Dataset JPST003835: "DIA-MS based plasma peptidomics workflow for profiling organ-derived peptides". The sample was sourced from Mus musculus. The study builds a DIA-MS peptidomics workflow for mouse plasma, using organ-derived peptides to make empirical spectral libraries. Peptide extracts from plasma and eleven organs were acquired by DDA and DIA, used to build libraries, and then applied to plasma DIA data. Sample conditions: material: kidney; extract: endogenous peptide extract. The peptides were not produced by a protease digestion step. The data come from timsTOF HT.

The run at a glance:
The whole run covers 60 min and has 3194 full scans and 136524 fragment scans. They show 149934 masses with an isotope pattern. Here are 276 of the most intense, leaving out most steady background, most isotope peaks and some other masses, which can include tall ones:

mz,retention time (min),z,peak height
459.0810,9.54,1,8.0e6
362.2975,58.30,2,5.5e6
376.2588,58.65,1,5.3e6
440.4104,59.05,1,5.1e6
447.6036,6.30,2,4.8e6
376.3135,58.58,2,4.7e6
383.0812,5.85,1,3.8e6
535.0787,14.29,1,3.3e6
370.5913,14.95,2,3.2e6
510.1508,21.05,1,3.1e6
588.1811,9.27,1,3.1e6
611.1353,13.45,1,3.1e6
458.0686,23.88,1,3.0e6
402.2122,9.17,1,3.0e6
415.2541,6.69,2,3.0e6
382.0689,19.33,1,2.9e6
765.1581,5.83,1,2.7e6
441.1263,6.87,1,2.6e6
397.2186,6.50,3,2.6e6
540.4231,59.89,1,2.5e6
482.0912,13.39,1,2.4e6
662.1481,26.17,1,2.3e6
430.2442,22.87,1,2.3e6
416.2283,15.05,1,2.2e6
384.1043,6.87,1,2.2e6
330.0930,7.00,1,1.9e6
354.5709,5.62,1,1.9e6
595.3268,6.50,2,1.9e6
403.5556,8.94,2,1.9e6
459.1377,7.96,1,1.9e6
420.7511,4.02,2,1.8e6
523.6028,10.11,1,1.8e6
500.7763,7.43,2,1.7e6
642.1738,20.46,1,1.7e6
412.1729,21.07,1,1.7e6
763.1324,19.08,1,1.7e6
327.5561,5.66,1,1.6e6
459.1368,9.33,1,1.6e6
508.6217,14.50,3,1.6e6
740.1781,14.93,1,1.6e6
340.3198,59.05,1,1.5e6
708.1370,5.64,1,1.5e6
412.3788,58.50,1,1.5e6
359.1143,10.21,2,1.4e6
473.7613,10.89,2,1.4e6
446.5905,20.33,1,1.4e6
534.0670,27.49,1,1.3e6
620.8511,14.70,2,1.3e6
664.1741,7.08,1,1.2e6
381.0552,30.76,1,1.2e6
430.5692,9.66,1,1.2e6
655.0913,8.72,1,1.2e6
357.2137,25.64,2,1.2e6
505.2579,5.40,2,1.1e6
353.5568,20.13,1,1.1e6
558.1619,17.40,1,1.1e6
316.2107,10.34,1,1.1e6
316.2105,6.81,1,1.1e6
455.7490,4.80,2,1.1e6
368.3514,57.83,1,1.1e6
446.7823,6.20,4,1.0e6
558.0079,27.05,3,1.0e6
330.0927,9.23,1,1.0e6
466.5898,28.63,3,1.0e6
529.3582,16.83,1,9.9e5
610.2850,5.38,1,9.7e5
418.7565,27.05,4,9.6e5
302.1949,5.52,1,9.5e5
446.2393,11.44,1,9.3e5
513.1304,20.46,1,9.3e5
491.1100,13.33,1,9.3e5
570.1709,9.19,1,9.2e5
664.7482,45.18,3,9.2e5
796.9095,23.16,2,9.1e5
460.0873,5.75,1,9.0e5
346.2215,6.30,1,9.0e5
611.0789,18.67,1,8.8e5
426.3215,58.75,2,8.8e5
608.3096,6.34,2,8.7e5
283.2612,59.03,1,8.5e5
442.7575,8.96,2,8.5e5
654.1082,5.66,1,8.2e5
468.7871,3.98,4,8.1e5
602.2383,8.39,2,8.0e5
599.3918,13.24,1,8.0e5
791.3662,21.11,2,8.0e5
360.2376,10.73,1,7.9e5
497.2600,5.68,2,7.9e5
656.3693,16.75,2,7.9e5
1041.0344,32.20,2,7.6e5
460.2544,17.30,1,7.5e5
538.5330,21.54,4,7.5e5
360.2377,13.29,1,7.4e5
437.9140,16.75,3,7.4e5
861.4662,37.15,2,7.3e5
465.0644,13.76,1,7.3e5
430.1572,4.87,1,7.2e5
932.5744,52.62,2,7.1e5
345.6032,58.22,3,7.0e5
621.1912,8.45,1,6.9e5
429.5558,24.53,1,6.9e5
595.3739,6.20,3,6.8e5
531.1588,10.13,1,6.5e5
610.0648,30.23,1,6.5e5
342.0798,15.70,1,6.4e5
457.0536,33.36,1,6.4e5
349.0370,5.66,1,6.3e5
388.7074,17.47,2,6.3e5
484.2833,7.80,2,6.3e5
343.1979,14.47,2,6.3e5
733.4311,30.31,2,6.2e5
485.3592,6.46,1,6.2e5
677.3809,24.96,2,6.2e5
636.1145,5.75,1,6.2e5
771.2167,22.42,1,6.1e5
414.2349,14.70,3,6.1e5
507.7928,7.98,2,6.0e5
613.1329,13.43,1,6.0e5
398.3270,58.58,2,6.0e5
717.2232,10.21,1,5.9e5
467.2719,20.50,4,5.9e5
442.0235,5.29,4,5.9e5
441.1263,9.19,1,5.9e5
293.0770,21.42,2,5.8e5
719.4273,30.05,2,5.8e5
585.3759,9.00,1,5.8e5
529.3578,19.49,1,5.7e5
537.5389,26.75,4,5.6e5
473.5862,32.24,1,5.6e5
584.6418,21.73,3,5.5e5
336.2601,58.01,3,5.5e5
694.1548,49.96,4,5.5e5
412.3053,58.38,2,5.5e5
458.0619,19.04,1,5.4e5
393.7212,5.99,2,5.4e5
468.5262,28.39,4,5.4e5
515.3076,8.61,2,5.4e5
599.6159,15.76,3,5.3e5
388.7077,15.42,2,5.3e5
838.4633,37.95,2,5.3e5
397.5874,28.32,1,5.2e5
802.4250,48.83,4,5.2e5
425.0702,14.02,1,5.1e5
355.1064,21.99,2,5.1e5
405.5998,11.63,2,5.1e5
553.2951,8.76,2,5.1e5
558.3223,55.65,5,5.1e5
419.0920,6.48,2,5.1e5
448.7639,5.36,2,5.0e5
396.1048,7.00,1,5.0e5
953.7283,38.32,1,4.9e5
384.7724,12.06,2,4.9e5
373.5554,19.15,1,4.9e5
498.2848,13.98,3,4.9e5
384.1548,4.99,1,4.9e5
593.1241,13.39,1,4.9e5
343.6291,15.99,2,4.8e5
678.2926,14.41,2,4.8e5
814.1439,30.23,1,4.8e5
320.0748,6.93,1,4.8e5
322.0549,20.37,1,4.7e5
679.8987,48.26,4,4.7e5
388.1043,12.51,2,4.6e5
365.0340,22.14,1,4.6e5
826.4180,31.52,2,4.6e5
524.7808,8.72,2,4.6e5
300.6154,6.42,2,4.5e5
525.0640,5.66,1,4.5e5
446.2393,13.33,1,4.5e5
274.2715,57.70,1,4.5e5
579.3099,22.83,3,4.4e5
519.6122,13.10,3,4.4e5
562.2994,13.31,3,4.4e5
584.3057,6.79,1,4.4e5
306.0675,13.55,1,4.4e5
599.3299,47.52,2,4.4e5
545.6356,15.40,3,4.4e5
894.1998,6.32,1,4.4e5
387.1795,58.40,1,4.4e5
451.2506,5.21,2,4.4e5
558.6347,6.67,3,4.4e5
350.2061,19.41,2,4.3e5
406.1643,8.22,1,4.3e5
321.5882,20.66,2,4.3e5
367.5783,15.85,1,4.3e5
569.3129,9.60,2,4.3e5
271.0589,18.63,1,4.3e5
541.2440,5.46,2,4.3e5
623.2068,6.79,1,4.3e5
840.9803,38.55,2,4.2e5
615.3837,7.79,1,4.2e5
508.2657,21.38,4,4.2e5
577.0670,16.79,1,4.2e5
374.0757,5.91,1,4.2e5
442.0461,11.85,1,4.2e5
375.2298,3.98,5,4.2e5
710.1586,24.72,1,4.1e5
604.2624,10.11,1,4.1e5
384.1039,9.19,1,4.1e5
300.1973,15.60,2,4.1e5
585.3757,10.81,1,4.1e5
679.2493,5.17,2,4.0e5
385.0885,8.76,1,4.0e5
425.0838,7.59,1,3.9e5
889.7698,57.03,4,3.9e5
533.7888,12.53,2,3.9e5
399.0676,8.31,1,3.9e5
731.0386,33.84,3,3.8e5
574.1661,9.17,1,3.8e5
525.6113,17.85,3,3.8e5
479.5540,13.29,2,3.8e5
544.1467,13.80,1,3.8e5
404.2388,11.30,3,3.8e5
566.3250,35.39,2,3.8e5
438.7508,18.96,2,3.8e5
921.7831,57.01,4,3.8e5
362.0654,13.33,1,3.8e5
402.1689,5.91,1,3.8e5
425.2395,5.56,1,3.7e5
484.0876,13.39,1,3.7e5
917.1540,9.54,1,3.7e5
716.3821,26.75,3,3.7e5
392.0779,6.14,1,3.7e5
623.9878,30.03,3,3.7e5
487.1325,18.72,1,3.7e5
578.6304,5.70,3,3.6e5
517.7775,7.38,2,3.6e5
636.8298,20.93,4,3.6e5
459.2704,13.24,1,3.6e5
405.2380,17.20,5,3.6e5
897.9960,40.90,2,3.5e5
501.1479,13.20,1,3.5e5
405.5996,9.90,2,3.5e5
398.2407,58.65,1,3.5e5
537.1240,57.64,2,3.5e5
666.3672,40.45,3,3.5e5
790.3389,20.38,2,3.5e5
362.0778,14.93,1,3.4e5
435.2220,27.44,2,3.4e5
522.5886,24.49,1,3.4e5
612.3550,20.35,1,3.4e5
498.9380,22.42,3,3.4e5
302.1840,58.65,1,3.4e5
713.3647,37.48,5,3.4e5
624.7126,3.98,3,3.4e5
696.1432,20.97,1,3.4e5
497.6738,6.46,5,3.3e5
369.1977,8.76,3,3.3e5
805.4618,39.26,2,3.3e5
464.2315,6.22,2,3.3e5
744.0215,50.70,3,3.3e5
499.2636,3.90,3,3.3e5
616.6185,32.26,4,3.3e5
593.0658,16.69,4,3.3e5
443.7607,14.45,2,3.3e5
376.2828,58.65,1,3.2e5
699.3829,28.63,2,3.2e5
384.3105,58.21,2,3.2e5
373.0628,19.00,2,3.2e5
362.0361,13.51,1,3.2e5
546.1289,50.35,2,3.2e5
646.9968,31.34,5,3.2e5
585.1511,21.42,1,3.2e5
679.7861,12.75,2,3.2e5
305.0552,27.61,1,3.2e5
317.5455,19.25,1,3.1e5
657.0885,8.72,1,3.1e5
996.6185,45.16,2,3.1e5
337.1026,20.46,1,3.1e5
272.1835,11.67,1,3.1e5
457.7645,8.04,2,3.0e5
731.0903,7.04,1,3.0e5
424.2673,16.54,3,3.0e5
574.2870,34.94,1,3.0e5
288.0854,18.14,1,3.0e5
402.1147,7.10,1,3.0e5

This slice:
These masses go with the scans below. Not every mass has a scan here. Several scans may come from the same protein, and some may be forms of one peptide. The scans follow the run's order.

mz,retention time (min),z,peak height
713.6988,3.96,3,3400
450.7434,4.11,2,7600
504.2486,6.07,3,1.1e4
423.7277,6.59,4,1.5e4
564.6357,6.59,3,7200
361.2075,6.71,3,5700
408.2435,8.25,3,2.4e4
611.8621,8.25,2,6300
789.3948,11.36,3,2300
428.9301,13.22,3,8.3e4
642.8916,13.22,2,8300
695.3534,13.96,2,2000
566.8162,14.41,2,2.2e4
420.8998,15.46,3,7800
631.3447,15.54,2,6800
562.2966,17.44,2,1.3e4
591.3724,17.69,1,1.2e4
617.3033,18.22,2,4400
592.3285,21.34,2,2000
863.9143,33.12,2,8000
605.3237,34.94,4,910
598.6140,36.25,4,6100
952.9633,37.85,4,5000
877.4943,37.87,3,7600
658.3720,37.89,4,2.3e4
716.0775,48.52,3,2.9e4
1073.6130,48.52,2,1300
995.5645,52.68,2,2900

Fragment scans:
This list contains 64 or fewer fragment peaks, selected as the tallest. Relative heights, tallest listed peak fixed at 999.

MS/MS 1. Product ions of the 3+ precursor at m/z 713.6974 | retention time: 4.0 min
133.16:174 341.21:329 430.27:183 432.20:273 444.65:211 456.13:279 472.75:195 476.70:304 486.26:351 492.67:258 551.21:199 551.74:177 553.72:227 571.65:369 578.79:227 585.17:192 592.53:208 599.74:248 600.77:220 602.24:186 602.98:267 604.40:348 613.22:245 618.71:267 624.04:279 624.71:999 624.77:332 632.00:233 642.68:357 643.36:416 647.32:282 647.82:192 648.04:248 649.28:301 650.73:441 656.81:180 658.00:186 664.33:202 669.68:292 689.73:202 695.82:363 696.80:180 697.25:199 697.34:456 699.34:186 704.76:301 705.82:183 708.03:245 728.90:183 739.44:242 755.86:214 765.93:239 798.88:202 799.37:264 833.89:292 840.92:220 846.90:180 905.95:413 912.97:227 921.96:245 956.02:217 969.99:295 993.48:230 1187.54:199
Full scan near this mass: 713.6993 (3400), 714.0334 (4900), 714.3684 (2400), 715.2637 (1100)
Best candidate: TVKTISHESGEHSAQGKTKN - 90%
Protein: Endomucin (Emcn, Q9R0H2)
Peaks accounted for:
* 430.27 = b4
* 578.79 = y11(2+)
* 697.34 = b13(2+)
* 708.03 = parent-NH3(3+)
* 798.88 = y15(2+)
* 846.90 = y16-NH3(2+)
* 905.95 = y17(2+)
* 969.99 = y18(2+)

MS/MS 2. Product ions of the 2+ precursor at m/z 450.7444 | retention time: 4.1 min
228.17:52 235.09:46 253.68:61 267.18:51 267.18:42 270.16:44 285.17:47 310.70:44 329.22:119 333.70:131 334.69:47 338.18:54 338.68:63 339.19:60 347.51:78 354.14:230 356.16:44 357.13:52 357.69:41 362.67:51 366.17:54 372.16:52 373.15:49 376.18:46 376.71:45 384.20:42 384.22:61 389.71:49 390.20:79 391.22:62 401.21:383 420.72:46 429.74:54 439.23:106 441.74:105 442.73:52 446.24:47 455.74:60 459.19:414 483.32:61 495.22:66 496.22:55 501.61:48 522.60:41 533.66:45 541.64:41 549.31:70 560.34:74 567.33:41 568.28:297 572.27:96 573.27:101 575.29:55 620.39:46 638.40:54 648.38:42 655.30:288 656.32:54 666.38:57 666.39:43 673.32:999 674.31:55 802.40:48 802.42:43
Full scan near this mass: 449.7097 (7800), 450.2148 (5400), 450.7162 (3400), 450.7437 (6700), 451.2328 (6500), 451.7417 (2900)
Best candidate: VKTISHES - 99%
Protein: Endomucin (Emcn, Q9R0H2)
Peaks accounted for:
* 228.17 = b2
* 235.09 = y2
* 329.22 = b3
* 333.70 = b6(2+)
* 338.18 = int ISH
* 354.14 = y3-H2O
* 372.16 = y3
* 389.71 = b7-NH3(2+)
* 401.21 = y7(2+)
* 439.23 = int TISH
* 441.74 = parent-H2O(2+)
* 459.19 = y4
* 572.27 = y5
* 638.40 = a6
* 648.38 = b6-H2O
* 655.30 = y6-H2O
* 666.39 = b6
* 673.32 = y6

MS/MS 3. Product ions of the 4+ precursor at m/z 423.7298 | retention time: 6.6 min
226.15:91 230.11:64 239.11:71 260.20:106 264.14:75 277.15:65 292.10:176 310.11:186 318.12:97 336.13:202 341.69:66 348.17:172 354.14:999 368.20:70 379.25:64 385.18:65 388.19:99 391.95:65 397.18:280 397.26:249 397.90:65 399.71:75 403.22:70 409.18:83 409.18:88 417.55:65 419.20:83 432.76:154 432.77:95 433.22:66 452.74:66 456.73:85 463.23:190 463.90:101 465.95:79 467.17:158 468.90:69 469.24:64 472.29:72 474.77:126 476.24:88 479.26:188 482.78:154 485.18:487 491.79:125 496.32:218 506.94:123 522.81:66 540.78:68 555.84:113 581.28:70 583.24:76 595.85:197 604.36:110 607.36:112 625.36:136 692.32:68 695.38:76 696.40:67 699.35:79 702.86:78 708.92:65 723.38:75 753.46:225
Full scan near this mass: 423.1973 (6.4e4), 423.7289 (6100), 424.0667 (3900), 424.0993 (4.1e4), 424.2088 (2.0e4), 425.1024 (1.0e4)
Best candidate: HTDMPKTQKEVHLK - 99%
Protein: Insulin-like growth factor 1 (Igf1, P05017)
Peaks accounted for:
* 239.11 = b2
* 260.20 = y2
* 336.13 = b3-H2O
* 354.14 = b3
* 379.25 = y3-H2O
* 397.18 = b7-H2O(2+)
* 397.26 = y3
* 467.17 = b4-H2O
* 479.26 = int EVHL
* 482.78 = y8-H2O(2+)
* 485.18 = b4
* 491.79 = y8(2+)
* 496.32 = y4
* 555.84 = y9(2+)
* 595.85 = y10-NH3(2+)
* 604.36 = y10(2+)
* 607.36 = y5-H2O
* 625.36 = y5
* 692.32 = b6-H2O
* 753.46 = y6

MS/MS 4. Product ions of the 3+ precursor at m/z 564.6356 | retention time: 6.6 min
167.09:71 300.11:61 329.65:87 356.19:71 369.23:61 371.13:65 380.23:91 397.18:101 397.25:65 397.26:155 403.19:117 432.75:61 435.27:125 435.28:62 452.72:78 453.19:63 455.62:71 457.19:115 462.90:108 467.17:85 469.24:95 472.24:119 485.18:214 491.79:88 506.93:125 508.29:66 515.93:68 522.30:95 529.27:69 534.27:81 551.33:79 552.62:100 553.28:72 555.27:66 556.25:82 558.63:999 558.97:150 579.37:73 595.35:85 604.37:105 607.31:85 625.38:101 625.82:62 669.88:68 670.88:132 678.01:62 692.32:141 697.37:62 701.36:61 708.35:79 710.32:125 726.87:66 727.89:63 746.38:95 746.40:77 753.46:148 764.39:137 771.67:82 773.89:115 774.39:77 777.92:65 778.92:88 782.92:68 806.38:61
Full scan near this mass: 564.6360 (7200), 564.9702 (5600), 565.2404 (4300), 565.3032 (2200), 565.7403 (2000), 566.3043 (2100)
Same neutral mass as scan 3, at another charge and at about the same time. Shared peaks include that scan's b4, y3, y6, y8(2+) and y10(2+).
Best candidate: HTDMPKTQKEVHLK - 99%
Protein: Insulin-like growth factor 1 (Igf1, P05017)
Peaks accounted for:
* 380.23 = y3-NH3
* 397.18 = b7-H2O(2+)
* 397.26 = y3
* 432.75 = y7-NH3(2+)
* 457.19 = a4
* 467.17 = b4-H2O
* 485.18 = b4
* 491.79 = y8(2+)
* 534.27 = b9(2+)
* 558.63 = parent-H2O(3+)
* 595.35 = y10-H2O(2+)
* 604.37 = y10(2+)
* 669.88 = y11(2+)
* 692.32 = b6-H2O
* 708.35 = b12-NH3(2+)
* 710.32 = b6
* 753.46 = y6
* 764.39 = b13-H2O(2+)
* 777.92 = y13(2+)

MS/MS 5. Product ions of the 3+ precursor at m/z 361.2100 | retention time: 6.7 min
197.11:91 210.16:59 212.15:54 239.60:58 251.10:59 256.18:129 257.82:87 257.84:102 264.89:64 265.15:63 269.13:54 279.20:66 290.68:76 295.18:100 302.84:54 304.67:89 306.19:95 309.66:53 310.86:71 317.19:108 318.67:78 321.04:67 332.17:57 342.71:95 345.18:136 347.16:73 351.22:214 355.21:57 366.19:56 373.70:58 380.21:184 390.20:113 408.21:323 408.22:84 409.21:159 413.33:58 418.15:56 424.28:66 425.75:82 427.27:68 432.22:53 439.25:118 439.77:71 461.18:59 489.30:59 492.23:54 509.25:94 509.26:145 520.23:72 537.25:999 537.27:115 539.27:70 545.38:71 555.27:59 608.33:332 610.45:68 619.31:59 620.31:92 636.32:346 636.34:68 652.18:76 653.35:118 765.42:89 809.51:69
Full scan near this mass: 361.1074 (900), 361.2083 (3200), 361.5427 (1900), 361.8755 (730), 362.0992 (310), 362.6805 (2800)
Best candidate: GRGHEVKLVS - 75%
Protein: Epimerase family protein SDR39U1 (Sdr39u1, Q5M8N4), if the peptide is right
Peaks accounted for:
* 197.11 = b2-NH3
* 269.13 = b5(2+)
* 309.66 = b6-H2O(2+)
* 318.67 = b6(2+)
* 373.70 = b7-H2O(2+)
* 380.21 = a4
* 390.20 = b4-H2O
* 408.21 = b4
* 439.25 = b8(2+)
* 509.26 = a5
* 520.23 = b5-NH3
* 537.25 = b5
* 608.33 = a6
* 636.32 = b6

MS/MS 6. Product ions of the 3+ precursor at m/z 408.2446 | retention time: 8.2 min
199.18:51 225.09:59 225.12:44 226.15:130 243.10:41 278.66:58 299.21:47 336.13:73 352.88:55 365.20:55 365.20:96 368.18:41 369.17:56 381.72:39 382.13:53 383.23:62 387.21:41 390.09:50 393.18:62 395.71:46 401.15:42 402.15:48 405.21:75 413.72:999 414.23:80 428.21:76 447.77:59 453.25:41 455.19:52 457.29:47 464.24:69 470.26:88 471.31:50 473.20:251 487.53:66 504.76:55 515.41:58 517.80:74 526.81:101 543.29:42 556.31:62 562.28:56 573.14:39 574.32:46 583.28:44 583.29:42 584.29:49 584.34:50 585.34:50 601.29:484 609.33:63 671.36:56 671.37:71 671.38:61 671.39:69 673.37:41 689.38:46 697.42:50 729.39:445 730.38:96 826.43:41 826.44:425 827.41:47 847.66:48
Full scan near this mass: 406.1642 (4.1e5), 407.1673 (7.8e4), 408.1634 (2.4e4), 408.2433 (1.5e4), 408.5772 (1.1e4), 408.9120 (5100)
Best candidate: AVLLPKKTESH - 90%
Protein: Histone H2A type 1-B (H2ac4, C0HKE1) (or a close relative)
Peaks accounted for:
* 226.15 = int PK
* 365.20 = y6(2+)
* 405.21 = y7-NH3(2+)
* 413.72 = y7(2+)
* 455.19 = y4-H2O
* 470.26 = y8(2+)
* 473.20 = y4
* 517.80 = y9-H2O(2+)
* 526.81 = y9(2+)
* 583.29 = y5-H2O
* 584.34 = int PKKTE
* 601.29 = y5
* 671.37 = int PKKTES
* 729.39 = y6
* 826.44 = y7

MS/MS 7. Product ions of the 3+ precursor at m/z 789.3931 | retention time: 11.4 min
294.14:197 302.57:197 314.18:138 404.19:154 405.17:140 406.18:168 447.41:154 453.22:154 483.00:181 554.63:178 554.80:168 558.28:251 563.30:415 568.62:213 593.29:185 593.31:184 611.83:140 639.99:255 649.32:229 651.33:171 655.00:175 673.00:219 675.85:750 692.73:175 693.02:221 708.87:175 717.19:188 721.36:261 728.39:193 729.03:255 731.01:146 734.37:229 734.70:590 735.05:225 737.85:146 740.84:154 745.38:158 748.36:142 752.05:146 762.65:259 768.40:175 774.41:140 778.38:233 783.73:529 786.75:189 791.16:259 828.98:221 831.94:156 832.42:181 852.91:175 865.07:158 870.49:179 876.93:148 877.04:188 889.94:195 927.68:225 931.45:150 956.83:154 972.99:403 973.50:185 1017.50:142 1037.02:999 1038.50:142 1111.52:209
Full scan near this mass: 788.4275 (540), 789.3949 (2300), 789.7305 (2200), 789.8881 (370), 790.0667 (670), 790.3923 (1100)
Best candidate: SVQHMKSQAKPGAPGGTGGPAQQF - 90%
Protein: Ephrin type-B receptor 4 (Ephb4, P54761)
Peaks accounted for:
* 294.14 = y2
* 404.19 = y3-H2O
* 405.17 = y3-NH3
* 563.30 = b10(2+)
* 611.83 = b11(2+)
* 675.85 = b13(2+)
* 783.73 = parent-NH3(3+)
* 831.94 = b17(2+)
* 972.99 = b21(2+)
* 1017.50 = y21-H2O(2+)
* 1037.02 = b22(2+)

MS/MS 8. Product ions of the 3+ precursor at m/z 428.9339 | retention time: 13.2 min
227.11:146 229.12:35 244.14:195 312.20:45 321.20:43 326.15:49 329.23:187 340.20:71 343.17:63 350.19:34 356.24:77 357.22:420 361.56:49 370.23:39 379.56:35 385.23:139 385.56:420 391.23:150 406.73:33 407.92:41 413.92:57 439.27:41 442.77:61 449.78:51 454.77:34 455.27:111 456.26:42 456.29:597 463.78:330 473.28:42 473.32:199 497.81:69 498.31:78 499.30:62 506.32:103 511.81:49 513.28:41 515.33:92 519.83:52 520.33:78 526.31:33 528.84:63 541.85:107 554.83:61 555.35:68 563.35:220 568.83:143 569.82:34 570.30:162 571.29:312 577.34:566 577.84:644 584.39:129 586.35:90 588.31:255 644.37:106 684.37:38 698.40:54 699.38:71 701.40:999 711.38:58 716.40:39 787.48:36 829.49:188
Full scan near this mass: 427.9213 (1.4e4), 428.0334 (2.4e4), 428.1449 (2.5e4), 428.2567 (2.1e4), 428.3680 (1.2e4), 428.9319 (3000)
Best candidate: SRLVKGERINI - 90%
Protein: Phytanoyl-CoA dioxygenase, peroxisomal (Phyh, O35386)
Peaks accounted for:
* 227.11 = b2-NH3
* 229.12 = y2-NH3
* 244.14 = b2
* 312.20 = b6-H2O(2+)
* 321.20 = b6(2+)
* 329.23 = a3
* 340.20 = b3-NH3
* 343.17 = int GER
* 357.22 = b3
* 406.73 = y7-NH3(2+)
* 439.27 = b4-NH3
* 454.77 = b8-H2O(2+)
* 455.27 = b8-NH3(2+)
* 456.26 = int GERI
* 456.29 = b4
* 463.78 = b8(2+)
* 511.81 = b9-NH3(2+)
* 513.28 = int ERIN
* 515.33 = y4
* 520.33 = b9(2+)
* 568.83 = b10-NH3(2+)
* 577.34 = b10(2+)
* 577.84 = b10(2+) iso1
* 584.39 = b5
* 644.37 = y5
* 684.37 = y6-NH3
* 701.40 = y6
* 829.49 = y7

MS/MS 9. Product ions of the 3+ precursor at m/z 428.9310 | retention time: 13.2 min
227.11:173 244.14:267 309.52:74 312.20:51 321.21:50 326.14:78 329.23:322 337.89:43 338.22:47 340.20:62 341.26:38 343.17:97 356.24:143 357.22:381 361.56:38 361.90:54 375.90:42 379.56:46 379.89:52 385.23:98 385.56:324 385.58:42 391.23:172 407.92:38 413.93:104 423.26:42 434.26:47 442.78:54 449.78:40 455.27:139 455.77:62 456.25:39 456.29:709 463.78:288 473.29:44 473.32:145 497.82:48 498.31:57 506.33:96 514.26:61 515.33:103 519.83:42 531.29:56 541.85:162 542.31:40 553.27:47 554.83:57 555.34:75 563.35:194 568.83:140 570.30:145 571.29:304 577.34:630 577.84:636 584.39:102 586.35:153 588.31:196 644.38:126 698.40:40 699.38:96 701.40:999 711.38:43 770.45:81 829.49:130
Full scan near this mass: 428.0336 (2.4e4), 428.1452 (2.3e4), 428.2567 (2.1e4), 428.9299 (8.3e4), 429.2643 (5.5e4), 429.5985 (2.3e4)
Same precursor as scan 8 and at about the same time. Recurring here: that scan's b5, b6(2+), b8(2+), b10(2+), y4, y5, y6 and y7.
Best candidate: SRLVKGERINI - 99%
Protein: Phytanoyl-CoA dioxygenase, peroxisomal (Phyh, O35386)
Peaks accounted for:
* 227.11 = b2-NH3
* 244.14 = b2
* 312.20 = b6-H2O(2+)
* 321.21 = b6(2+)
* 329.23 = a3
* 340.20 = b3-NH3
* 343.17 = int GER
* 357.22 = b3
* 423.26 = parent-NH3(3+)
* 455.27 = b8-NH3(2+)
* 455.77 = y8-H2O(2+)
* 456.29 = b4
* 463.78 = b8(2+)
* 515.33 = y4
* 568.83 = b10-NH3(2+)
* 577.34 = b10(2+)
* 577.84 = b10(2+) iso1
* 584.39 = b5
* 644.38 = y5
* 701.40 = y6
* 770.45 = b7
* 829.49 = y7

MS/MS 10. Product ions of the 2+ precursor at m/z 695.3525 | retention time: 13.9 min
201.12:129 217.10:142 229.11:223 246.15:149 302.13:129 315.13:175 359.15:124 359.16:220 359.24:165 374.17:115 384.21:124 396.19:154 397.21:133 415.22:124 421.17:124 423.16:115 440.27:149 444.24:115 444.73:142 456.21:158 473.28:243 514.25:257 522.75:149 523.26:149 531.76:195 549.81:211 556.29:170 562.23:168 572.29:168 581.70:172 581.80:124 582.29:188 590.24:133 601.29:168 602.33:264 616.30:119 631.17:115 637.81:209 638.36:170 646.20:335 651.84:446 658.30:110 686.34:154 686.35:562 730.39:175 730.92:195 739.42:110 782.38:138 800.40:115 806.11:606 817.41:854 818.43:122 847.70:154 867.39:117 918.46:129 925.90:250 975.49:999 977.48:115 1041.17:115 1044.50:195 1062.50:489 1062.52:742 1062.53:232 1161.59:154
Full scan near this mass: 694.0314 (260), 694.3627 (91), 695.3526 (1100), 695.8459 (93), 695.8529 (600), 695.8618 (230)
Best candidate: IDVSGTSQENIAR - 99%
Protein: Phytanoyl-CoA dioxygenase, peroxisomal (Phyh, O35386)
Peaks accounted for:
* 246.15 = y2
* 359.16 = int DVSG
* 359.24 = y3
* 397.21 = b4-H2O
* 415.22 = b4
* 473.28 = y4
* 522.75 = y10-H2O(2+)
* 531.76 = y10(2+)
* 572.29 = y11-H2O(2+)
* 602.33 = y5
* 686.35 = parent-H2O(2+)
* 730.39 = y6
* 800.40 = y7-NH3
* 817.41 = y7
* 918.46 = y8
* 975.49 = y9
* 1044.50 = y10-H2O
* 1062.52 = y10
* 1161.59 = y11

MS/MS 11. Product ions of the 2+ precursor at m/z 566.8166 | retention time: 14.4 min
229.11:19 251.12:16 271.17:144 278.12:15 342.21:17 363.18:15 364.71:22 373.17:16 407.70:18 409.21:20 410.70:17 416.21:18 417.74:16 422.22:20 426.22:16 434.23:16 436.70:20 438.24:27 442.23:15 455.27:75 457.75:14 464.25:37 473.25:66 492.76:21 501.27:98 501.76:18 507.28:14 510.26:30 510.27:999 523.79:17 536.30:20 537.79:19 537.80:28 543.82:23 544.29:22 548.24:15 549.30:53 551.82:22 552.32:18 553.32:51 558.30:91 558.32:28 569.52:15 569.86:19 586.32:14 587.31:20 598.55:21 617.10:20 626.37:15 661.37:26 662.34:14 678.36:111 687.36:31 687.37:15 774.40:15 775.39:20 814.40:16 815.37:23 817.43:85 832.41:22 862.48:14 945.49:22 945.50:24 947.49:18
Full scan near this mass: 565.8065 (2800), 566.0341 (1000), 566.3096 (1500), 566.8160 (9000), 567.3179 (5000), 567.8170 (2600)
Best candidate: GLQRMTSARL - 99%
Protein: Serine hydrolase-like protein (Serhl, Q9EPB5)
Peaks accounted for:
* 271.17 = a3
* 416.21 = int QRM
* 417.74 = y7(2+)
* 438.24 = b4-NH3
* 455.27 = b4
* 473.25 = y8-NH3(2+)
* 492.76 = b9-NH3(2+)
* 501.27 = b9(2+)
* 558.30 = parent-NH3(2+)
* 558.32 = a5
* 586.32 = b5
* 678.36 = y6
* 687.36 = b6
* 774.40 = b7
* 817.43 = y7-NH3
* 945.49 = y8-NH3

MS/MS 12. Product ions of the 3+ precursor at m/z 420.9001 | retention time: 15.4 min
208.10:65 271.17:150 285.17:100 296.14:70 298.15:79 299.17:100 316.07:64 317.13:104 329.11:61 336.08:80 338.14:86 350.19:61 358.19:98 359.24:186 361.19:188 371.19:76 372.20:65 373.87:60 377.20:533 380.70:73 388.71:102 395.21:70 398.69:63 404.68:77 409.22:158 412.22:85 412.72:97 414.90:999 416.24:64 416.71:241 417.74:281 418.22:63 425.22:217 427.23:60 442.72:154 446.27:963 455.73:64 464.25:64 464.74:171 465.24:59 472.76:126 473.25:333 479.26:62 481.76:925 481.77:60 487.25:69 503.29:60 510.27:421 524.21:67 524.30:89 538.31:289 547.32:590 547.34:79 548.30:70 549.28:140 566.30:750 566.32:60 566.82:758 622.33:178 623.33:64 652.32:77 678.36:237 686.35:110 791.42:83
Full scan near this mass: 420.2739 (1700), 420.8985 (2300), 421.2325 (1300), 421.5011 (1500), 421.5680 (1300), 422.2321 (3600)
Best candidate: QGLQRMTSARL - 99%
Protein: Serine hydrolase-like protein (Serhl, Q9EPB5)
Peaks accounted for:
* 271.17 = a3
* 285.17 = int QR
* 299.17 = b3
* 359.24 = y3
* 409.22 = b4-H2O
* 414.90 = parent-H2O(3+)
* 417.74 = y7(2+)
* 427.23 = b4
* 442.72 = b8-H2O(2+)
* 446.27 = y4
* 472.76 = y8-H2O(2+)
* 473.25 = y8-NH3(2+)
* 481.76 = y8(2+)
* 487.25 = b9(2+)
* 538.31 = y9(2+)
* 547.32 = y5
* 566.30 = b5-NH3
* 566.82 = y10(2+)
* 678.36 = y6

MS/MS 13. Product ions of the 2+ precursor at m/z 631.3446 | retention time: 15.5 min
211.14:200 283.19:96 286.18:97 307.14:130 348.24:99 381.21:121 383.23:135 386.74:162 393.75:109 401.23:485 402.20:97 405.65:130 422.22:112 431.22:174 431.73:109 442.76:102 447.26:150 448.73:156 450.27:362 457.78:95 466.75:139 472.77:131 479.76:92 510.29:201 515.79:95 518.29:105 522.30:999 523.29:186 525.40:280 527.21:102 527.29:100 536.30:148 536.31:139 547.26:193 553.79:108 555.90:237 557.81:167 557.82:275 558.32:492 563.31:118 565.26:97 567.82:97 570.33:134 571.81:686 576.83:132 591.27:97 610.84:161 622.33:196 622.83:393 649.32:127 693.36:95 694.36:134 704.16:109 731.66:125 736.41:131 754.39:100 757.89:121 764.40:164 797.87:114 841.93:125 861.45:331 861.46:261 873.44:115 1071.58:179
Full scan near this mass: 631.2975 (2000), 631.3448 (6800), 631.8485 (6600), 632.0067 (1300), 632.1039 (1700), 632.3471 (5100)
Best candidate: (+42.01)-SGSKYKPAPLAT - 99%
Protein: NADH dehydrogenase [ubiquinone] 1 beta subcomplex subunit 4 (Ndufb4, Q9CQC7)
Peaks accounted for:
* 286.18 = y3-H2O
* 383.23 = y4-H2O
* 401.23 = y4
* 402.20 = b4
* 422.22 = b8-H2O(2+)
* 431.22 = b8(2+)
* 479.76 = b9(2+)
* 527.29 = b10-H2O(2+)
* 536.30 = b10(2+)
* 547.26 = b5-H2O
* 557.82 = y11-H2O(2+)
* 558.32 = y11-NH3(2+)
* 563.31 = b11-NH3(2+)
* 565.26 = b5
* 571.81 = b11(2+)
* 622.33 = parent-H2O(2+)
* 622.83 = parent-NH3(2+)
* 693.36 = b6
* 861.45 = b8
* 1071.58 = b10

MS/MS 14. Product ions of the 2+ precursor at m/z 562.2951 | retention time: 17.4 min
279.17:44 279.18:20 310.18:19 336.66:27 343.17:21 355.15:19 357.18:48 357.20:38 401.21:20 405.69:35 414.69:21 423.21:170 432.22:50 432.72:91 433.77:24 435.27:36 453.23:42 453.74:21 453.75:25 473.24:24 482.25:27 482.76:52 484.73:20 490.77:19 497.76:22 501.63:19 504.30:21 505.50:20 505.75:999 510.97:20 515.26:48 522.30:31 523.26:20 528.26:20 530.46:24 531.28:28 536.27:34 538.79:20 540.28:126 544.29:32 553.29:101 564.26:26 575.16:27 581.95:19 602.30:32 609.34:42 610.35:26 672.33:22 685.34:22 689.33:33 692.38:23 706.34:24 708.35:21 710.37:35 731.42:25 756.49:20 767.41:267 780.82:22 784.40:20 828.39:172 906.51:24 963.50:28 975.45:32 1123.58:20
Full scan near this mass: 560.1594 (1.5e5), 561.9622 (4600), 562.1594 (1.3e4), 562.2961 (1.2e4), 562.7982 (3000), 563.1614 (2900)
Best candidate: (+42.01)-TGRGTSSRFL - 99%
Protein: Large ribosomal subunit protein mL43 (Mrpl43, Q99N89)
Peaks accounted for:
* 279.17 = y2
* 357.18 = b3
* 423.21 = b8(2+)
* 435.27 = y3
* 453.74 = y8-NH3(2+)
* 482.25 = y9-NH3(2+)
* 490.77 = y9(2+)
* 504.30 = y4-H2O
* 515.26 = b5
* 522.30 = y4
* 553.29 = parent-H2O(2+)
* 602.30 = b6
* 609.34 = y5
* 689.33 = b7
* 692.38 = y6-H2O
* 710.37 = y6
* 767.41 = y7
* 828.39 = b8-NH3
* 963.50 = y9-NH3
* 975.45 = b9-NH3

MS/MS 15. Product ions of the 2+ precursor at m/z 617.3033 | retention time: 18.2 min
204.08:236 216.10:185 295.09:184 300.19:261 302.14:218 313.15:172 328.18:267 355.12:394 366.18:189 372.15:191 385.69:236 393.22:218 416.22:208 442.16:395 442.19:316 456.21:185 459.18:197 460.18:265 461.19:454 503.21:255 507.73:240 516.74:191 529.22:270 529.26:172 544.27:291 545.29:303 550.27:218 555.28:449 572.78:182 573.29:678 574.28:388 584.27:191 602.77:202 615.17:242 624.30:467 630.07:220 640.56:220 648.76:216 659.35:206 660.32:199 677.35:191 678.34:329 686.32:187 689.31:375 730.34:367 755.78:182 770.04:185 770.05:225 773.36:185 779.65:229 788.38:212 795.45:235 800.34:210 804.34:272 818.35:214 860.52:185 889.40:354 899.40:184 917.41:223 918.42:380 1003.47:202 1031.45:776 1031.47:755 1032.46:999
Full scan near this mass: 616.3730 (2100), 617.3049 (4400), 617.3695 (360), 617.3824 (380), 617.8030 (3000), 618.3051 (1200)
Best candidate: IDVSGTSQENIA - 99%
Protein: Phytanoyl-CoA dioxygenase, peroxisomal (Phyh, O35386)
Peaks accounted for:
* 300.19 = a3
* 302.14 = int DVS
* 328.18 = b3
* 372.15 = int QEN
* 459.18 = int SQEN
* 545.29 = a6
* 555.28 = b6-H2O
* 573.29 = b6
* 574.28 = y5
* 660.32 = b7
* 788.38 = b8
* 917.41 = b9
* 1003.47 = a10
* 1031.47 = b10

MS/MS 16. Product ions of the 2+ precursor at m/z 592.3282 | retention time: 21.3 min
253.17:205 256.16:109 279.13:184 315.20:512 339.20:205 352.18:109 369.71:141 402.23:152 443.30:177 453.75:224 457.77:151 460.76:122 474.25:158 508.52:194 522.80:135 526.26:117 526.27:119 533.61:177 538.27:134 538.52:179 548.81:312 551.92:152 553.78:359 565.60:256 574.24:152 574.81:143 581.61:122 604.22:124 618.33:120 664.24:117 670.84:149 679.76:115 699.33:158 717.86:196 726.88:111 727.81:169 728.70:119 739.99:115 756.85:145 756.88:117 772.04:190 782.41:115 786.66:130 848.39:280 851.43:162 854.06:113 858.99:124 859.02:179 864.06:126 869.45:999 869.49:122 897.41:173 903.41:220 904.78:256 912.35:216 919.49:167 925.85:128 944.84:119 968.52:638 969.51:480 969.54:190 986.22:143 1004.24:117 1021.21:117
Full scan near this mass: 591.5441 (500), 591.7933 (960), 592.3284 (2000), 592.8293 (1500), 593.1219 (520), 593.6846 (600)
Best candidate: SKVSSFLRPY - 90%
Protein: Signal peptide, CUB and EGF-like domain-containing protein 3 (Scube3, Q66PY1)
Peaks accounted for:
* 315.20 = b3
* 402.23 = b4
* 548.81 = y9(2+)
* 618.33 = b6-H2O
* 782.41 = y6
* 851.43 = y7-H2O
* 869.45 = y7
* 968.52 = y8

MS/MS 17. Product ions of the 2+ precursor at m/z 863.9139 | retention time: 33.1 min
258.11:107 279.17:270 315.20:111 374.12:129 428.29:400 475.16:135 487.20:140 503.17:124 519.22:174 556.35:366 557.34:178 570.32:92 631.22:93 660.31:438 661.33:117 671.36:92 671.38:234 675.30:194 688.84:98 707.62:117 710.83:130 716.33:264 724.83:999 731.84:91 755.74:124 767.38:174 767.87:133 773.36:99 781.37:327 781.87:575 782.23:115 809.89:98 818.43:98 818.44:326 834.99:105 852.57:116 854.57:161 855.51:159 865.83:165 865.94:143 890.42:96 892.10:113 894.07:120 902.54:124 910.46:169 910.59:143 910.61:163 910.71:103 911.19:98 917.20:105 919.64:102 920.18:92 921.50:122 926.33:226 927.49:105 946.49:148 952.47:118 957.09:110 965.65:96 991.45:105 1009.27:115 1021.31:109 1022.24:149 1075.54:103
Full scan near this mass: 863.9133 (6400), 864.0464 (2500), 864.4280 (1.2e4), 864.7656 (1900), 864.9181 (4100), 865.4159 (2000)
Best candidate: VSKIQDFQEDEELF - 99%
Protein: Phytanoyl-CoA dioxygenase, peroxisomal (Phyh, O35386)
Peaks accounted for:
* 279.17 = y2
* 315.20 = b3
* 374.12 = int EDE
* 428.29 = b4
* 487.20 = int DEEL
* 519.22 = int QDFQ
* 556.35 = b5
* 660.31 = b11(2+)
* 671.38 = b6
* 716.33 = b12-NH3(2+)
* 724.83 = b12(2+)
* 781.37 = b13(2+)
* 781.87 = b13(2+) iso1
* 818.44 = b7
* 946.49 = b8
* 1075.54 = b9

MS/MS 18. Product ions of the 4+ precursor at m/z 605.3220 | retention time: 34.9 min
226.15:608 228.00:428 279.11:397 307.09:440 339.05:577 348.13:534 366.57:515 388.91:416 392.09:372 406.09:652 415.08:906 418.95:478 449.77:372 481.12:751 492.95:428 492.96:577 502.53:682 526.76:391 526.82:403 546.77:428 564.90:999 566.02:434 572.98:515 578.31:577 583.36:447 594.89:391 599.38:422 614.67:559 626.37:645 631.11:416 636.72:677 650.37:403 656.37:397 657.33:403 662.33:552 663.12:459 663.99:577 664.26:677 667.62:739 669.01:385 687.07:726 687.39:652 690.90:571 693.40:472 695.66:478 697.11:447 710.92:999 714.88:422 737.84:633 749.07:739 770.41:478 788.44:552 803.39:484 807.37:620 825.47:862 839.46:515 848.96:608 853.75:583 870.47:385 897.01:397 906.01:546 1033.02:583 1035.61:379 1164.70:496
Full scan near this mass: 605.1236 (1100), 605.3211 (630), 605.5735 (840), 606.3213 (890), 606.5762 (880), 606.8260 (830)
Best candidate: (+42.01)-MDAIHLGMSSAPLVKHTNGVGLK - 60%
Protein: ATP-sensitive inward rectifier potassium channel 15 (Kcnj15, O88932), if the peptide is right
Peaks accounted for:
* 526.82 = y10(2+)
* 583.36 = y11(2+)
* 710.92 = y14(2+)
* 749.07 = y22(3+)
* 825.47 = y8
* 839.46 = y17-H2O(2+)
* 1035.61 = y10-NH3

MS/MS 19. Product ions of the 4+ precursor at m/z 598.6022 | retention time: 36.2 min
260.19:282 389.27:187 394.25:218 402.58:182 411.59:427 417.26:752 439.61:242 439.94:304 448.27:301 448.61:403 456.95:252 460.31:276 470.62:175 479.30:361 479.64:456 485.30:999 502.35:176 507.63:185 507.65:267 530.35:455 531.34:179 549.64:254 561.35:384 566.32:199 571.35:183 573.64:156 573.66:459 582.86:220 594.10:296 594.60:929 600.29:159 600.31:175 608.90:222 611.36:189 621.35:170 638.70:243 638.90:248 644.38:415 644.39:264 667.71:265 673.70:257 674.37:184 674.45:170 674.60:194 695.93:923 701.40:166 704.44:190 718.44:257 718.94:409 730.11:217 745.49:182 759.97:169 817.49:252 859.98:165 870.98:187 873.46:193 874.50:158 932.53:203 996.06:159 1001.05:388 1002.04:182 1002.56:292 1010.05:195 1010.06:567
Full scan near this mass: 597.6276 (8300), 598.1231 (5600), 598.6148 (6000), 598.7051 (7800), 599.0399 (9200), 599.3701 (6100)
Best candidate: RFLLNNDKNIRYVALTSLLK - 99%
Protein: AP-1 complex subunit gamma-1 (Ap1g1, P22892)
Peaks accounted for:
* 260.19 = y2
* 389.27 = a3
* 417.26 = b3
* 460.31 = y4
* 502.35 = a4
* 530.35 = b4
* 549.64 = b13(3+)
* 561.35 = y5
* 594.10 = parent-H2O(4+)
* 621.35 = y16(3+)
* 638.90 = y11(2+)
* 644.39 = b5
* 673.70 = b17(3+)
* 674.45 = y6
* 695.93 = y12(2+)
* 745.49 = y7
* 759.97 = y13(2+)
* 817.49 = y14(2+)
* 873.46 = b7
* 874.50 = y15(2+)
* 1001.05 = b17-H2O(2+)
* 1010.06 = b17(2+)

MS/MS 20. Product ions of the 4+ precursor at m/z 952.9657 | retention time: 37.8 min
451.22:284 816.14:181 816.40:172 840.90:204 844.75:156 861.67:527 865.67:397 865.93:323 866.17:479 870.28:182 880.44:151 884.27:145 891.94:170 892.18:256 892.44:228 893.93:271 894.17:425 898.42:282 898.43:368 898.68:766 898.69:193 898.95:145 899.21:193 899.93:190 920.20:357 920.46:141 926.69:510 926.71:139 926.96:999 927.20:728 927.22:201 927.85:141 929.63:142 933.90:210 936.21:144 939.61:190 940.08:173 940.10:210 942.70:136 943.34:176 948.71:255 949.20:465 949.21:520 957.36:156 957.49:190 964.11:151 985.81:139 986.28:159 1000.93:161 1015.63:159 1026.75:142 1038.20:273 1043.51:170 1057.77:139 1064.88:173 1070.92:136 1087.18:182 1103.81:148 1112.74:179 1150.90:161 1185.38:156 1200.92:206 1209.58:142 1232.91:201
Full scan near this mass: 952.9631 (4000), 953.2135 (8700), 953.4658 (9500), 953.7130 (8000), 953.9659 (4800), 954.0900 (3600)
Best candidate: none found

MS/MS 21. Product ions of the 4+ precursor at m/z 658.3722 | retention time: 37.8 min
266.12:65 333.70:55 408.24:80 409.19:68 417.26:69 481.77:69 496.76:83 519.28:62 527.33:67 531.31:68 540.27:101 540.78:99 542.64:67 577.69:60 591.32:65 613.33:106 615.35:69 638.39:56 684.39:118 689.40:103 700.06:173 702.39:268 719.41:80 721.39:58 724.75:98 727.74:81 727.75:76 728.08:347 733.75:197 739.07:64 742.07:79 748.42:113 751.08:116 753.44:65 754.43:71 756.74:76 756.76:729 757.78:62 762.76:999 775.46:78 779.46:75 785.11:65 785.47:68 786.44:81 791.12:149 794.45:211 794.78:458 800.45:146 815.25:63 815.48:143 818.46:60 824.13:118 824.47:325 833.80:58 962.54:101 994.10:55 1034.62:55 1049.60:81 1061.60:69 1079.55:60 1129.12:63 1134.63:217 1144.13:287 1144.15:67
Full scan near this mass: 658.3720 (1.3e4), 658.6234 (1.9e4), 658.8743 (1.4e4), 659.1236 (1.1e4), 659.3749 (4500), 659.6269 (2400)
Best candidate: RFIPTSIFVKPQGRLLEDTSIAAA - 99%
Protein: Trafficking protein particle complex subunit 11 (Trappc11, B2RXC1)
Peaks accounted for:
* 408.24 = b7(2+)
* 417.26 = b3
* 481.77 = b8(2+)
* 531.31 = b9(2+)
* 615.35 = b5
* 684.39 = b6-H2O
* 700.06 = b18(3+)
* 702.39 = b6
* 721.39 = y14(2+)
* 733.75 = b19(3+)
* 762.76 = b20(3+)
* 800.45 = b21(3+)
* 815.48 = b7
* 824.13 = b22(3+)
* 824.47 = b22(3+) iso1
* 962.54 = b8
* 1049.60 = b18(2+)
* 1061.60 = b9
* 1134.63 = b20-H2O(2+)

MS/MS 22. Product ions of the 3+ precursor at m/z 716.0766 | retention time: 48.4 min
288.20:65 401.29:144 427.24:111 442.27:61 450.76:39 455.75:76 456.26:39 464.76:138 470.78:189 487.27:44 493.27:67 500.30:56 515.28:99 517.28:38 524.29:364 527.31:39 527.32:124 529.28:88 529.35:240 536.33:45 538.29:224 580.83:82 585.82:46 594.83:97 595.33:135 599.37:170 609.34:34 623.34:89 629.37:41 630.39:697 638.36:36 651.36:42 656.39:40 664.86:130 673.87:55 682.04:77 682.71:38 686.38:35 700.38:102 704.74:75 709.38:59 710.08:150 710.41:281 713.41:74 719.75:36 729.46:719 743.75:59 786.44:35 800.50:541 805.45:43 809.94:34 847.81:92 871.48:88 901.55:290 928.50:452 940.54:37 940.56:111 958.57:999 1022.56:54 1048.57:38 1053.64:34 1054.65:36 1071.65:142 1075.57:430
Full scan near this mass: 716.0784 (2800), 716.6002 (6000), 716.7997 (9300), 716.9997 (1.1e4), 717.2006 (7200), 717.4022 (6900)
Best candidate: MRVLVGGGTGFIGTAVTQLLR - 99%
Protein: Epimerase family protein SDR39U1 (Sdr39u1, Q5M8N4)
Peaks accounted for:
* 288.20 = y2
* 401.29 = y3
* 427.24 = b9-H2O(2+)
* 442.27 = y8-H2O(2+)
* 455.75 = b10-H2O(2+)
* 464.76 = b10(2+)
* 470.78 = y9-H2O(2+)
* 500.30 = b4
* 527.32 = y10-H2O(2+)
* 529.28 = b11-H2O(2+)
* 529.35 = y4
* 536.33 = y10(2+)
* 538.29 = b11(2+)
* 585.82 = b12-H2O(2+)
* 594.83 = b12(2+)
* 595.33 = b12(2+) iso1
* 599.37 = b5
* 623.34 = b13(2+)
* 629.37 = y12-H2O(2+)
* 630.39 = y5
* 656.39 = b6
* 664.86 = b14-H2O(2+)
* 673.87 = b14(2+)
* 700.38 = b15-H2O(2+)
* 709.38 = b15(2+)
* 710.08 = parent-H2O(3+)
* 710.41 = parent-NH3(3+)
* 713.41 = b7
* 729.46 = y6
* 800.50 = y7
* 871.48 = b9
* 901.55 = y8
* 928.50 = b10
* 940.56 = y9-H2O
* 958.57 = y9
* 1053.64 = y10-H2O
* 1054.65 = y10-H2O iso1
* 1071.65 = y10
* 1075.57 = b11

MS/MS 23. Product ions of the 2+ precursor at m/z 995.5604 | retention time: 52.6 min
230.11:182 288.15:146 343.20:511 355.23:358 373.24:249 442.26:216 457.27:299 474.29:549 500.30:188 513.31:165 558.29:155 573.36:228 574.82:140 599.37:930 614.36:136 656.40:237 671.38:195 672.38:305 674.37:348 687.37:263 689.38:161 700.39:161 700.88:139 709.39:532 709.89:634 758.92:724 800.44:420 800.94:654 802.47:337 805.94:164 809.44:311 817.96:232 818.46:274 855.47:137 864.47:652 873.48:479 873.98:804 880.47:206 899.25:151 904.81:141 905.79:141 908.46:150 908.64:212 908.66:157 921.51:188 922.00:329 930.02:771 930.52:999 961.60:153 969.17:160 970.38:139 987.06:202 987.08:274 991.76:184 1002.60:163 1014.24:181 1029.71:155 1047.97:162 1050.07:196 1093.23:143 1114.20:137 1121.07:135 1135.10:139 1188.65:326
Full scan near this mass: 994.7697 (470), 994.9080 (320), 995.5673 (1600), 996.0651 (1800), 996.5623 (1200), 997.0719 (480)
Compared with scan 22, the neutral mass is about 156.10 Da lighter. Shared peaks include that scan's b4, b5, b6 and b15(2+). Moved by the same mass: scan 22's y4 to 373.24 (y3 here), y5 to 474.29 (y4 here), y6 to 573.36 (y5 here), y9 to 802.47 (y8 here).
Best candidate: MRVLVGGGTGFIGTAVTQLL - 99%
Protein: Epimerase family protein SDR39U1 (Sdr39u1, Q5M8N4)
Peaks accounted for:
* 230.11 = int TQ
* 288.15 = b2
* 343.20 = int TQL
* 355.23 = y3-H2O
* 373.24 = y3
* 442.26 = int VTQL
* 457.27 = y4-NH3
* 474.29 = y4
* 500.30 = b4
* 573.36 = y5
* 599.37 = b5
* 656.40 = b6
* 700.39 = b15-H2O(2+)
* 700.88 = b15-NH3(2+)
* 709.39 = b15(2+)
* 709.89 = b15(2+) iso1
* 758.92 = b16(2+)
* 800.44 = b17-H2O(2+)
* 800.94 = b17-NH3(2+)
* 802.47 = y8
* 809.44 = b17(2+)
* 864.47 = b18-H2O(2+)
* 873.48 = b18(2+)
* 873.98 = b18(2+) iso1
* 921.51 = b19-NH3(2+)
* 930.02 = b19(2+)
* 930.52 = b19(2+) iso1
* 987.06 = parent-NH3(2+)
* 1188.65 = b12

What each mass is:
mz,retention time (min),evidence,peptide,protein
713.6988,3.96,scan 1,TVKTISHESGEHSAQGKTKN,Emcn
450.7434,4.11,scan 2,VKTISHES,Emcn
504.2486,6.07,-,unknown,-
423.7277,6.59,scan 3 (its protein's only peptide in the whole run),HTDMPKTQKEVHLK,Igf1 (rests on one peptide)
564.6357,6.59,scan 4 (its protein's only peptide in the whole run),HTDMPKTQKEVHLK,Igf1 (rests on one peptide)
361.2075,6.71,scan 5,GRGHEVKLVS (uncertain),"Sdr39u1, if the peptide is right"
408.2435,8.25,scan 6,AVLLPKKTESH,H2ac4 (or a close relative)
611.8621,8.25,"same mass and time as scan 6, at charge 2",AVLLPKKTESH,H2ac4 (or a close relative)
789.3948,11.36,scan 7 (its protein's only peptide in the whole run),SVQHMKSQAKPGAPGGTGGPAQQF,Ephb4 (rests on one peptide)
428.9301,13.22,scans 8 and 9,SRLVKGERINI,Phyh
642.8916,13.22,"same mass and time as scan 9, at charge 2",SRLVKGERINI,Phyh
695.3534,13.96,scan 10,IDVSGTSQENIAR,Phyh
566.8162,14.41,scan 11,GLQRMTSARL,Serhl
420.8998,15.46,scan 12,QGLQRMTSARL,Serhl
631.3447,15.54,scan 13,(+42.01)-SGSKYKPAPLAT,Ndufb4
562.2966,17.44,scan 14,(+42.01)-TGRGTSSRFL,Mrpl43
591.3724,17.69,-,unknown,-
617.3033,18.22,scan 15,IDVSGTSQENIA,Phyh
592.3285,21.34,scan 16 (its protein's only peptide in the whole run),SKVSSFLRPY,Scube3 (rests on one peptide)
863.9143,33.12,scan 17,VSKIQDFQEDEELF,Phyh
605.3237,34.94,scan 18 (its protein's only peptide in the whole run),(+42.01)-MDAIHLGMSSAPLVKHTNGVGLK (uncertain),"Kcnj15, if the peptide is right (rests on one peptide)"
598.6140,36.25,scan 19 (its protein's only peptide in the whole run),RFLLNNDKNIRYVALTSLLK,Ap1g1 (rests on one peptide)
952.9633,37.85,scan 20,unknown,-
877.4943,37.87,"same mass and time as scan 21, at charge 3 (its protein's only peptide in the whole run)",RFIPTSIFVKPQGRLLEDTSIAAA,Trappc11 (rests on one peptide)
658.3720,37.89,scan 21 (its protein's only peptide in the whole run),RFIPTSIFVKPQGRLLEDTSIAAA,Trappc11 (rests on one peptide)
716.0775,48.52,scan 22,MRVLVGGGTGFIGTAVTQLLR,Sdr39u1
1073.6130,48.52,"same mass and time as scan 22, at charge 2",MRVLVGGGTGFIGTAVTQLLR,Sdr39u1
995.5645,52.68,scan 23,MRVLVGGGTGFIGTAVTQLL,Sdr39u1

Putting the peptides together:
- Scans 1 and 2: 2 peptides of Endomucin (Emcn, Q9R0H2). These scans cover residues 242-261 of its 261 residues.
- Scans 8, 9, 10, 15 and 17: 4 peptides of Phytanoyl-CoA dioxygenase, peroxisomal (Phyh, O35386). These scans cover residues 118-131, 290-302 and 328-338 of its 338 residues.
- Scans 11 and 12: 2 peptides of Serine hydrolase-like protein (Serhl, Q9EPB5). These scans cover residues 301-311 of its 311 residues.
- Scans 22 and 23: 2 peptides of Epimerase family protein SDR39U1 (Sdr39u1, Q5M8N4). These scans cover residues 1-21 of its 293 residues. Scan 5 may belong here too.